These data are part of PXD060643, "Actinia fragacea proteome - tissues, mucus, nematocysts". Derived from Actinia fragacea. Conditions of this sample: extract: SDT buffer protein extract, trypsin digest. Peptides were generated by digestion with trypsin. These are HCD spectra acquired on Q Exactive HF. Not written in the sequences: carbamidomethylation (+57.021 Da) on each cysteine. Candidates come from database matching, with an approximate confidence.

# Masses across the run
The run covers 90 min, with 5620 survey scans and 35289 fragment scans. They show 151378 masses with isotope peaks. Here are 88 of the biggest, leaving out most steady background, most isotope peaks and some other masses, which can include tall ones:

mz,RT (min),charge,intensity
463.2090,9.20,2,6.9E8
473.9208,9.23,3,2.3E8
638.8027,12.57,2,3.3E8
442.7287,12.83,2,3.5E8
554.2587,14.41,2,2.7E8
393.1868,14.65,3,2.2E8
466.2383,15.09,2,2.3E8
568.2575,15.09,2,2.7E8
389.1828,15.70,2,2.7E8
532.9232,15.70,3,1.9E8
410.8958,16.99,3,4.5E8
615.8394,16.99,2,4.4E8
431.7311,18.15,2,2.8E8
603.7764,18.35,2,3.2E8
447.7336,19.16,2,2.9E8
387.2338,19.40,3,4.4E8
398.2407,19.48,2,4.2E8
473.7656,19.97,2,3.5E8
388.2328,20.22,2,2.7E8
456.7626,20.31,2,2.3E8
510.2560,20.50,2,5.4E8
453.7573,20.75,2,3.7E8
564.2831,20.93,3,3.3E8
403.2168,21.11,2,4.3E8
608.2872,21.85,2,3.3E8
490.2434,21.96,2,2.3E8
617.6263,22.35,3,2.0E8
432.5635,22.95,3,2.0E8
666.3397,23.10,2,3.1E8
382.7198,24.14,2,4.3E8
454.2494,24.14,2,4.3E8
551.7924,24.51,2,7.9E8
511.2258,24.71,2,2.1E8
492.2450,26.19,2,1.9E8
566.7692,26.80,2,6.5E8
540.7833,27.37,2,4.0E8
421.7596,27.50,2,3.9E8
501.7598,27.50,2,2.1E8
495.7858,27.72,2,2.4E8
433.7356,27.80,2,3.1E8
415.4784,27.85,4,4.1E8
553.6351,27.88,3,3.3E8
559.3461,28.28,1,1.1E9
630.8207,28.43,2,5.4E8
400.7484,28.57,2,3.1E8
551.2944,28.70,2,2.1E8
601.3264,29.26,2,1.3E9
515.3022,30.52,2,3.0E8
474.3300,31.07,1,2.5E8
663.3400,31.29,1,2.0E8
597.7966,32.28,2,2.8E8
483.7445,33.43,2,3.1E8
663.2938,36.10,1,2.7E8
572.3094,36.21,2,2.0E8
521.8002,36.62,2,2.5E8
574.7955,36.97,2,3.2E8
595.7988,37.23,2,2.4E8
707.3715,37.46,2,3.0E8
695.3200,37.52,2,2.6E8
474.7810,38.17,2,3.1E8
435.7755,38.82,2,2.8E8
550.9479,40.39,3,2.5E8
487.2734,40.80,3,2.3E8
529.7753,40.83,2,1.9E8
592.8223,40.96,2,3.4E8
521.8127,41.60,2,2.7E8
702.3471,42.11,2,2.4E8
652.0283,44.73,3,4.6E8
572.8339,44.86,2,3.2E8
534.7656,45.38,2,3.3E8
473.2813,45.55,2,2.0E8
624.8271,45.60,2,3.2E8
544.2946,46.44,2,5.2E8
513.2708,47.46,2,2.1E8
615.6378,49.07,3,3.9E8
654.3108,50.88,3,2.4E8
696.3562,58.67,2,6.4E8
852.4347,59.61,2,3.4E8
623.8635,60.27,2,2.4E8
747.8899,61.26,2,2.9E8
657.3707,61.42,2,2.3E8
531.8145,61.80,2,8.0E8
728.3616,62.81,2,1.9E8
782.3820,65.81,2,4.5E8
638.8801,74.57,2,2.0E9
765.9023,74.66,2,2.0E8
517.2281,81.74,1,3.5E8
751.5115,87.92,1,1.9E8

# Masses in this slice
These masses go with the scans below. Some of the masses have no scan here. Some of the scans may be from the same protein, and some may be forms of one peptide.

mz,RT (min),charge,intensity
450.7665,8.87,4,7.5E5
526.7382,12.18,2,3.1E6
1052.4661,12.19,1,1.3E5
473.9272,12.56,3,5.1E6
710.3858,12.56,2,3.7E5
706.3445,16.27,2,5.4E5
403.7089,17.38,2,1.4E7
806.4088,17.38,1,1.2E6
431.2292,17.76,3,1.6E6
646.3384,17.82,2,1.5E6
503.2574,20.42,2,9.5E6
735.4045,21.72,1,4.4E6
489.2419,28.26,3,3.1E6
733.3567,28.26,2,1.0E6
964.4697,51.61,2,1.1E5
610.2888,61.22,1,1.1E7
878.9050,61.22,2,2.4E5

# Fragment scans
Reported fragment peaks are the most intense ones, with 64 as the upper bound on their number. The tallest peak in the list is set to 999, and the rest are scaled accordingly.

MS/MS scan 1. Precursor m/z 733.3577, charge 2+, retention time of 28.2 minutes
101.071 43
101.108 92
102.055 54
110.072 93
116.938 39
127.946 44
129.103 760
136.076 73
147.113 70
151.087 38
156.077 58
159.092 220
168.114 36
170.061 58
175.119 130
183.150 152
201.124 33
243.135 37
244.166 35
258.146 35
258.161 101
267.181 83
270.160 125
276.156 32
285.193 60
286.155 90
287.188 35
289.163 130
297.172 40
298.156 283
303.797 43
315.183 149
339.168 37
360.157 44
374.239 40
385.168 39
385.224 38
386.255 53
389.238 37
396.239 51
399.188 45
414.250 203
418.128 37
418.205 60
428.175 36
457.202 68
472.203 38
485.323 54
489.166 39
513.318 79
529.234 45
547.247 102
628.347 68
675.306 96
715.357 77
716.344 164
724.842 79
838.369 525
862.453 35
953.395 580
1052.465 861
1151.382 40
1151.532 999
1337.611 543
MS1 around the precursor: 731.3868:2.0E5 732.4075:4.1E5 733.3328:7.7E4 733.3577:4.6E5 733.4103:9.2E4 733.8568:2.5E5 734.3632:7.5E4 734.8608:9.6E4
Assignments: 101.071 (immonium Q) | 101.108 (a1+) | 102.055 (immonium E) | 136.076 (immonium Y) | 159.092 (immonium W) | 175.119 (y1+) | 258.161 (int(WV-CO)) | 286.155 (int(WV)) | 287.188 (a2+) | 289.163 (y2+) | 297.172 (b2-H2O+) | 298.156 (b2-NH3+) | 315.183 (b2+) | 385.224 (int(WVV)) | 386.255 (a3+) | 396.239 (b3-H2O+) | 414.250 (b3+) | 418.205 (y3+) | 485.323 (a4+) | 513.318 (b4+) | 529.234 (y4-H2O+) | 547.247 (y4+) | 628.347 (b5+) | 675.306 (y5+) | 724.842 (p-NH3++) | 838.369 (y6+) | 953.395 (y7+) | 1052.465 (y8+) | 1151.532 (y9+) | 1337.611 (y10+)
Matches:
  KWVVDYQEENR | very high, 99%

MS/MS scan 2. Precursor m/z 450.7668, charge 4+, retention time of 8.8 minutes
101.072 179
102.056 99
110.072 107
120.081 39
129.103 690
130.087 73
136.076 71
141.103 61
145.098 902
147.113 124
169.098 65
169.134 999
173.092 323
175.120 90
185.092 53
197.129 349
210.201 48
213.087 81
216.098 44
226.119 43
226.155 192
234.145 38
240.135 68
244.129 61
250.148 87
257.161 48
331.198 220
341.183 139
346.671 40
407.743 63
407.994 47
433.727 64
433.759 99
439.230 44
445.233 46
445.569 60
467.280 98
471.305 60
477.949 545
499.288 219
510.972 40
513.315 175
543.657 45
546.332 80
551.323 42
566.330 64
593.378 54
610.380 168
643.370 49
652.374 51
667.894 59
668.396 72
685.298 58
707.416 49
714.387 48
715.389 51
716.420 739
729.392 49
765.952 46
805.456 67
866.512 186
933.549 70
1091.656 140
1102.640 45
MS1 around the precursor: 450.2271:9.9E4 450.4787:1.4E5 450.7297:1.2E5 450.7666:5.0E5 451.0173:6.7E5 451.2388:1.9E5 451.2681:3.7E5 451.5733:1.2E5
Assignments: 129.103 (y1-H2O+) | 130.087 (y1-NH3+) | 141.103 (int(AP-CO)) | 145.098 (a2+) | 147.113 (y1+) | 169.098 (int(AP)) | 169.134 (int(PV-CO)) | 173.092 (b2+) | 185.092 (int(PS)) | 197.129 (int(PV)) | 213.087 (int(PD)) | 226.155 (int(KP)) | 234.145 (y2+) | 240.135 (int(PAA)) | 244.129 (int(DK)) | 250.148 (y5++) | 257.161 (y8+++) | 331.198 (y3+) | 341.183 (int(PDK)) | 407.743 (y16++++) | 407.994 (y16++++ iso1) | 433.759 (y9++) | 477.949 (y14+++) | 499.288 (y5+) | 510.972 (y15+++) | 546.332 (y11++) | 566.330 (int(PDKPK)) | 593.378 (int(PKPAAK)) | 610.380 (y12++) | 667.894 (y13++) | 668.396 (y13++ iso1) | 707.416 (y14-H2O++) | 716.420 (y14++) | 765.952 (y15++) | 866.512 (y9+) | 1091.656 (y11+)
Matches:
  TAPVPDKPKPAAKPAPSK | very high, 99%

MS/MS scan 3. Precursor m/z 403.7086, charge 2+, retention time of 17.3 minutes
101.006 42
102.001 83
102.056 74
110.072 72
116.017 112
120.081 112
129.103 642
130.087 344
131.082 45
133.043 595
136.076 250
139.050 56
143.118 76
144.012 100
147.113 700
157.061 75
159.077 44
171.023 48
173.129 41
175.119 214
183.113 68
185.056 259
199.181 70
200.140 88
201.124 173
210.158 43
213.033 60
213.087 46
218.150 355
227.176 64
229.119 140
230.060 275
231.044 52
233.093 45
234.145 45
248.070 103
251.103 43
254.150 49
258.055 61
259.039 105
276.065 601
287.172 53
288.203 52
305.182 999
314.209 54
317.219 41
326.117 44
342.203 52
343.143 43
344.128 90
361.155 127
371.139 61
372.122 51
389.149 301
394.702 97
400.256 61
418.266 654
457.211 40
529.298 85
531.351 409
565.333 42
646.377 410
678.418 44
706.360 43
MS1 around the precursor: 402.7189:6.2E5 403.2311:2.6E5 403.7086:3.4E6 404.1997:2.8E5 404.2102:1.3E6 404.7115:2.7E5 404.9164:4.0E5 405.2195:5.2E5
Assignments: 129.103 (y1-H2O+) | 130.087 (y1-NH3+) | 131.082 (int(SA-CO)) | 133.043 (a1+) | 147.113 (y1+) | 159.077 (int(SA)) | 199.181 (int(II-CO)) | 200.140 (y2-H2O+) | 201.124 (y2-NH3+) | 218.150 (y2+) | 227.176 (int(II)) | 229.119 (int(DI)) | 248.070 (a2+) | 258.055 (b2-H2O+) | 276.065 (b2+) | 287.172 (y3-H2O+) | 305.182 (y3+) | 314.209 (int(IIS)) | 342.203 (int(DII)) | 361.155 (a3+) | 371.139 (b3-H2O+) | 389.149 (b3+) | 394.702 (p-H2O++) | 400.256 (y4-H2O+) | 418.266 (y4+) | 531.351 (y5+) | 646.377 (y6+)
Matches:
  CDIISAK | very high, 99%

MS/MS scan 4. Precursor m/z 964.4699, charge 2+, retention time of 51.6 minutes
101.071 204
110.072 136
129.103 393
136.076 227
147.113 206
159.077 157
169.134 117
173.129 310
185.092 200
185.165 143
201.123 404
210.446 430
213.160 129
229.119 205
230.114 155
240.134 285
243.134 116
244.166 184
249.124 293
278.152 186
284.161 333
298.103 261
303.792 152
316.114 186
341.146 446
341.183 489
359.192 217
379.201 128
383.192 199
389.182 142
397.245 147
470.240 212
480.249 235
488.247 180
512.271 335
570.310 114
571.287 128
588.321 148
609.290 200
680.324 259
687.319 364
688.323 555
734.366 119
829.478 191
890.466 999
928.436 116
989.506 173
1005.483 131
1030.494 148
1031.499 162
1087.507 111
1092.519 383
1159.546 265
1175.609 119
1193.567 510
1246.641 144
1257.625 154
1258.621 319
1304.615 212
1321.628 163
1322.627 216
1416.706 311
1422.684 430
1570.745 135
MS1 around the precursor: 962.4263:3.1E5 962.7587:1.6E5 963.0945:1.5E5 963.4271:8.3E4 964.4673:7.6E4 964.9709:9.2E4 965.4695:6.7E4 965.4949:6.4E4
Assignments: 101.071 (immonium Q) | 129.103 (y1-H2O+) | 147.113 (y1+) | 159.077 (b2+) | 240.134 (b3-H2O+) | 278.152 (y2+) | 341.183 (b4-H2O+) | 359.192 (b4+) | 379.201 (y3+) | 480.249 (y4+) | 488.247 (b5-H2O+) | 512.271 (int(PLAET)) | 609.290 (y5+) | 680.324 (y6+) | 890.466 (y8+) | 1005.483 (y9+) | 1092.519 (y10+) | 1193.567 (y11+) | 1304.615 (y12-NH3+) | 1321.628 (y12+) | 1322.627 (y12+ iso1) | 1422.684 (y13+)
Matches:
  GTVTFTQTSDPLAETTMK | very high, 99%

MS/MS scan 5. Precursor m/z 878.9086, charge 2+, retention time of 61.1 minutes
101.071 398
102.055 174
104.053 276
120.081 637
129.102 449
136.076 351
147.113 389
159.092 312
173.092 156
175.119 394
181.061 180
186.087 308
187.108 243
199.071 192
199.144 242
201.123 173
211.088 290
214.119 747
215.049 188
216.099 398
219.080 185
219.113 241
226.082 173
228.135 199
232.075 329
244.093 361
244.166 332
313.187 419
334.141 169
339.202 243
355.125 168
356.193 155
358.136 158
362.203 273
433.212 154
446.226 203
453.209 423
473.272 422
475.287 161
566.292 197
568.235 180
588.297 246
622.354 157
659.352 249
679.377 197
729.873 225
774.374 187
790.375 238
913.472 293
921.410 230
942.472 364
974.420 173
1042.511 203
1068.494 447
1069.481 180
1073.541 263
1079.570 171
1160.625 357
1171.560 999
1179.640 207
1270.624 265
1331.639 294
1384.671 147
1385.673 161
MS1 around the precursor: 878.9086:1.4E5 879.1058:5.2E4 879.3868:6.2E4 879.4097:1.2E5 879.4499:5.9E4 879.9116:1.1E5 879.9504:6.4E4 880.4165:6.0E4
Assignments: 101.071 (immonium Q) | 102.055 (a1+) | 120.081 (immonium F) | 136.076 (immonium Y) | 175.119 (y1+) | 355.125 (b3-H2O+) | 358.136 (int(DQN)) | 453.209 (y3+) | 566.292 (y4+) | 568.235 (b5-H2O+) | 679.377 (y5+) | 913.472 (y7+) | 1042.511 (y8+) | 1171.560 (y9+) | 1270.624 (y10+) | 1384.671 (y11+) | 1385.673 (y11+ iso1)
Matches:
  EDQNVEESFLLYDR | very high, 99%

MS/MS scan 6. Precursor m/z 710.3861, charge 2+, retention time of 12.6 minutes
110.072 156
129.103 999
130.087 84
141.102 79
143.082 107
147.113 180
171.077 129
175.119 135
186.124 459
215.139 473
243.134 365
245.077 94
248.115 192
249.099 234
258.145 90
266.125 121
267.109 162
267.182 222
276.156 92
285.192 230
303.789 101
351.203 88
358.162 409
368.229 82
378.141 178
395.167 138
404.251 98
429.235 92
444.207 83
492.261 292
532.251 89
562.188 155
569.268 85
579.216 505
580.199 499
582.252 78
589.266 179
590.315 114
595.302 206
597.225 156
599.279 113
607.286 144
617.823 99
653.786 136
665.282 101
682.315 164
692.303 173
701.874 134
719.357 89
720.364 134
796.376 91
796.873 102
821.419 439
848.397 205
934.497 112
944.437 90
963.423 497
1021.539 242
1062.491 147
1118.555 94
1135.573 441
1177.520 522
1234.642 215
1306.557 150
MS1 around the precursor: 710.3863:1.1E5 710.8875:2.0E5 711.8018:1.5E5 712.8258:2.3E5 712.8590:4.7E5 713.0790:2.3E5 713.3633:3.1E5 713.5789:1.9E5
Assignments: 129.103 (y1-H2O+) | 130.087 (y1-NH3+) | 147.113 (y1+) | 186.124 (b2+) | 267.182 (b3-H2O+) | 285.192 (b3+) | 492.261 (y4+) | 589.266 (y5-H2O+) | 607.286 (y5+) | 617.823 (y11++) | 701.874 (p-NH3++) | 720.364 (y6+) | 821.419 (y7+) | 934.497 (y8+) | 1021.539 (y9+) | 1118.555 (y10-NH3+) | 1135.573 (y10+) | 1234.642 (y11+)
Matches:
  GKVNSITLDGCKK | very high, 99%

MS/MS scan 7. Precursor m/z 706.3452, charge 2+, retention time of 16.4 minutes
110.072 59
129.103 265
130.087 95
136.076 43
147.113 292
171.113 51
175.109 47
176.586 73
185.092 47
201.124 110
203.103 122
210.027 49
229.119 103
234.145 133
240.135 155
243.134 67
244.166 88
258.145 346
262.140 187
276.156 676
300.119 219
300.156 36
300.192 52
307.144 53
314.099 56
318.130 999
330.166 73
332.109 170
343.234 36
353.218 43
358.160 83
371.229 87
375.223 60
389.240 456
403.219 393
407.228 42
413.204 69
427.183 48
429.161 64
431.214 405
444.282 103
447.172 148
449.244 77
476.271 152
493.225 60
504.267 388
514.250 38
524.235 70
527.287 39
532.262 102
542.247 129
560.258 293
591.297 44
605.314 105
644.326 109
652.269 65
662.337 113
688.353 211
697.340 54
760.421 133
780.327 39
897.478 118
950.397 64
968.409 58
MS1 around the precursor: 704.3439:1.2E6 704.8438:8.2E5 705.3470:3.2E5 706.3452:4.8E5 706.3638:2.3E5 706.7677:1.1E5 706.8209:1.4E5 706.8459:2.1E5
Assignments: 110.072 (immonium H) | 129.103 (y1-H2O+) | 130.087 (y1-NH3+) | 147.113 (y1+) | 234.145 (y2+) | 444.282 (y4+) | 449.244 (y9++) | 527.287 (y11++) | 652.269 (b7+) | 697.340 (p-H2O++) | 760.421 (y8+) | 780.327 (b9+) | 897.478 (y9+) | 950.397 (b11-H2O+) | 968.409 (b11+)
Matches:
  AGDDGVHGASTPLSK | very high, 99%

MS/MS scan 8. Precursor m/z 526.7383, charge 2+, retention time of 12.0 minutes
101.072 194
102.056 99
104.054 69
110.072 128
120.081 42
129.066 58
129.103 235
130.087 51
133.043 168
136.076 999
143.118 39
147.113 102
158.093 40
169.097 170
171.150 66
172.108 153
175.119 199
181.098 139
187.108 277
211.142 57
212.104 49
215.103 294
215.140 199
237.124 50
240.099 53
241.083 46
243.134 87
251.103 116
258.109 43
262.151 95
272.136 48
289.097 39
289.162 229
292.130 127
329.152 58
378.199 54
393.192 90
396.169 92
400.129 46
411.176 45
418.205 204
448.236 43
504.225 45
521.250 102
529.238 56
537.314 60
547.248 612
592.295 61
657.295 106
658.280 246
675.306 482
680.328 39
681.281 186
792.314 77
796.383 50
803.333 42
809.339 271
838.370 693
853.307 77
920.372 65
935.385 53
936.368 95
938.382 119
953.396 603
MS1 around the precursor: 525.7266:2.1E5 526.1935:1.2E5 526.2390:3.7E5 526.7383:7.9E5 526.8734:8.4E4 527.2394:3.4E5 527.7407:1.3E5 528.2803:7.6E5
Against scan 1, this peptide measures about 413.24 Da lighter. The peaks in common include that scan's y1+, y2+, y3+, y4+, y5+, y6+ and y7+. Moved by the same mass: scan 1's b5+ to 215.103 (b2+ here).
Assignments: 101.072 (immonium Q) | 102.056 (immonium E) | 136.076 (immonium Y) | 158.093 (y1-NH3+) | 175.119 (y1+) | 187.108 (a2+) | 215.103 (b2+) | 240.099 (int(QE-H2O)) | 258.109 (int(QE)) | 272.136 (y2-NH3+) | 289.162 (y2+) | 292.130 (int(YQ)) | 329.152 (y5-H2O++) | 411.176 (y6-NH3++) | 418.205 (y3+) | 529.238 (y4-H2O+) | 547.248 (y4+) | 657.295 (y5-H2O+) | 658.280 (y5-NH3+) | 675.306 (y5+) | 838.370 (y6+) | 935.385 (y7-H2O+) | 936.368 (y7-NH3+) | 953.396 (y7+)
Matches:
  VDYQEENR | very high, 99%

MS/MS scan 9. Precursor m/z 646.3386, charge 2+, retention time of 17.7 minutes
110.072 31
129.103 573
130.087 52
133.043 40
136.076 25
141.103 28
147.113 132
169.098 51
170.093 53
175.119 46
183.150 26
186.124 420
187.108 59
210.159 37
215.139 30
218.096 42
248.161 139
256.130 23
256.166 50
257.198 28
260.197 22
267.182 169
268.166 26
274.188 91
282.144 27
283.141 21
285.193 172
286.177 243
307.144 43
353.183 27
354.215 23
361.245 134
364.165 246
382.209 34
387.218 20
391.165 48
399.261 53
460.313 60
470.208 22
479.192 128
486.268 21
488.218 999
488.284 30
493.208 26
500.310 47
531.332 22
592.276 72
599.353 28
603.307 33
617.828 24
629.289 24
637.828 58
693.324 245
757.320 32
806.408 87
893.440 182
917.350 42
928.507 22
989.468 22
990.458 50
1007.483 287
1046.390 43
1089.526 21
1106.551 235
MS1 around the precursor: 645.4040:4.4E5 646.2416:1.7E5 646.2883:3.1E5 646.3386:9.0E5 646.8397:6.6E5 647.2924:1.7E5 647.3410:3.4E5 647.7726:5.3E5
Relative to scan 6, this peptide measures about 128.10 Da lighter. The peaks in common include scan 6's b2+, b3+ and y1+. Moved by the same mass: scan 6's y4+ to 364.165 (y3+ here), y5+ to 479.192 (y4+ here), y6+ to 592.276 (y5+ here), y7+ to 693.324 (y6+ here), y8+ to 806.408 (y7+ here).
Assignments: 129.103 (y1-H2O+) | 130.087 (y1-NH3+) | 133.043 (immonium C(cam)) | 147.113 (y1+) | 169.098 (b2-NH3+) | 186.124 (b2+) | 215.139 (int(IT)) | 257.198 (a3+) | 267.182 (b3-H2O+) | 268.166 (b3-NH3+) | 285.193 (b3+) | 307.144 (y2+) | 364.165 (y3+) | 382.209 (b4-NH3+) | 479.192 (y4+) | 486.268 (b5+) | 592.276 (y5+) | 599.353 (b6+) | 617.828 (y11++) | 637.828 (p-NH3++) | 693.324 (y6+) | 806.408 (y7+) | 893.440 (y8+) | 928.507 (b9+) | 989.468 (y9-H2O+) | 990.458 (y9-NH3+) | 1007.483 (y9+) | 1089.526 (y10-NH3+) | 1106.551 (y10+)
Matches:
  GKVNSITLDGCK | very high, 99%

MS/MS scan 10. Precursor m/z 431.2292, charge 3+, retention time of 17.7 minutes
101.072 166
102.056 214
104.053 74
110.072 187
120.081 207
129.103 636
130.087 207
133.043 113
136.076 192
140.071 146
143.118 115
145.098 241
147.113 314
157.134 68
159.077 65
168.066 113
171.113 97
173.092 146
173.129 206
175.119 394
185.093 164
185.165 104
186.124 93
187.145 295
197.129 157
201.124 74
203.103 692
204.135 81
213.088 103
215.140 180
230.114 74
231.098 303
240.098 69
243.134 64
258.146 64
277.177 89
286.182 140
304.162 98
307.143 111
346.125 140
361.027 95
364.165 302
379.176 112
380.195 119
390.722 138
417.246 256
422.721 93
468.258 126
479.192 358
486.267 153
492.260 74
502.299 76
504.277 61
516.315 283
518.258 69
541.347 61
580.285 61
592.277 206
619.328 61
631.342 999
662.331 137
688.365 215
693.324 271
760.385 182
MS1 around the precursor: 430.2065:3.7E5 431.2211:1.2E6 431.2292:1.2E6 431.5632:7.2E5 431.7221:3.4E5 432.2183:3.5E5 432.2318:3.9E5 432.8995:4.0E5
Same neutral mass as scan 9, in a different charge state and at about the same time. Shared peaks include that scan's b2+, b5+, y1+, y2+, y3+, y4+, y5+ and y6+.
Assignments: 129.103 (y1-H2O+) | 130.087 (y1-NH3+) | 133.043 (immonium C(cam)) | 147.113 (y1+) | 186.124 (b2+) | 240.098 (y4++) | 307.143 (y2+) | 364.165 (y3+) | 468.258 (b5-H2O+) | 479.192 (y4+) | 486.267 (b5+) | 592.277 (y5+) | 693.324 (y6+)
Matches:
  GKVNSITLDGCK | very high, 99%

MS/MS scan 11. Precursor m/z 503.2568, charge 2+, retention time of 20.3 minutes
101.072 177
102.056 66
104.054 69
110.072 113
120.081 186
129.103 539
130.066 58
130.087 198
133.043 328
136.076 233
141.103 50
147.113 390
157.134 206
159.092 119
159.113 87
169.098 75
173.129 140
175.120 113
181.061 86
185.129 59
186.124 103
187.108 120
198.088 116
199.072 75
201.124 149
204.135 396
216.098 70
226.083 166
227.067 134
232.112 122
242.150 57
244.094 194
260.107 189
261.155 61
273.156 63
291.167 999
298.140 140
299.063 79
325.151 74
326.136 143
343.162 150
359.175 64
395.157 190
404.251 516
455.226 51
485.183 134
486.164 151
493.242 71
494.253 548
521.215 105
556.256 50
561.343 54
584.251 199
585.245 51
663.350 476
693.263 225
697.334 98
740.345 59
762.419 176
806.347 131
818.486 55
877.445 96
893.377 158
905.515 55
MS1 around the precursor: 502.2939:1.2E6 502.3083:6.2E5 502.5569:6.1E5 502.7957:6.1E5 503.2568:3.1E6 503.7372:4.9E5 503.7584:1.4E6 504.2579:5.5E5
Assignments: 101.072 (a1+) | 102.056 (immonium E) | 104.054 (immonium M) | 129.103 (y1-H2O+) | 130.087 (y1-NH3+) | 147.113 (y1+) | 216.098 (a2+) | 226.083 (b2-H2O+) | 227.067 (b2-NH3+) | 244.094 (b2+) | 261.155 (y2+) | 494.253 (p-H2O++) | 762.419 (y6+) | 877.445 (y7+)
Matches:
  QDMKELNK | moderate, 70%

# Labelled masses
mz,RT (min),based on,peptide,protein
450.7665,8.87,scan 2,TAPVPDKPKPAAKPAPSK,Adenylyl cyclase-associated protein (A0A6P8HGA7)
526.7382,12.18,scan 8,VDYQEENR,Adenylyl cyclase-associated protein (A0A6P8HGA7)
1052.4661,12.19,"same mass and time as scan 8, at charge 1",VDYQEENR,Adenylyl cyclase-associated protein (A0A6P8HGA7)
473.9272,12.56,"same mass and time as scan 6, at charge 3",GKVNSITLDGCKK,Adenylyl cyclase-associated protein (A0A6P8HGA7)
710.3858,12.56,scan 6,GKVNSITLDGCKK,Adenylyl cyclase-associated protein (A0A6P8HGA7)
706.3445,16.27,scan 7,AGDDGVHGASTPLSK,Ragulator complex protein LAMTOR1 (A0A6P8HHC1)
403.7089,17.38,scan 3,CDIISAK,Adenylyl cyclase-associated protein (A0A6P8HGA7)
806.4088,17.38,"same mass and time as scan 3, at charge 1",CDIISAK,Adenylyl cyclase-associated protein (A0A6P8HGA7)
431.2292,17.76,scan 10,GKVNSITLDGCK,Adenylyl cyclase-associated protein (A0A6P8HGA7)
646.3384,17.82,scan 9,GKVNSITLDGCK,Adenylyl cyclase-associated protein (A0A6P8HGA7)
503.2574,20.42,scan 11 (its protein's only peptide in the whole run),QDMKELNK (uncertain),"Tripartite motif-containing protein 2-like (A0A6P8J4A8), if the peptide is right (rests on one peptide)"
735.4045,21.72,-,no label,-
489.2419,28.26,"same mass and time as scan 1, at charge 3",KWVVDYQEENR,Adenylyl cyclase-associated protein (A0A6P8HGA7)
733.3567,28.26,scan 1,KWVVDYQEENR,Adenylyl cyclase-associated protein (A0A6P8HGA7)
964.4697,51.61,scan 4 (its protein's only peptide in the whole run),GTVTFTQTSDPLAETTMK,Uncharacterized protein LOC116295741 (A0A6P8I3Y7) (rests on one peptide)
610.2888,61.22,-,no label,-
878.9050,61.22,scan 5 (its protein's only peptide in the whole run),EDQNVEESFLLYDR,Myosin-2 essential light chain-like (A0A6P8HN67) (rests on one peptide)

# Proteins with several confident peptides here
- Scans 1, 2, 3, 6, 8, 9 and 10: 6 peptides of Adenylyl cyclase-associated protein (LOC116292297, A0A6P8HGA7, Actinia tenebrosa). These scans cover residues 280-297, 316-326, 352-364 and 414-420 of its 461 residues.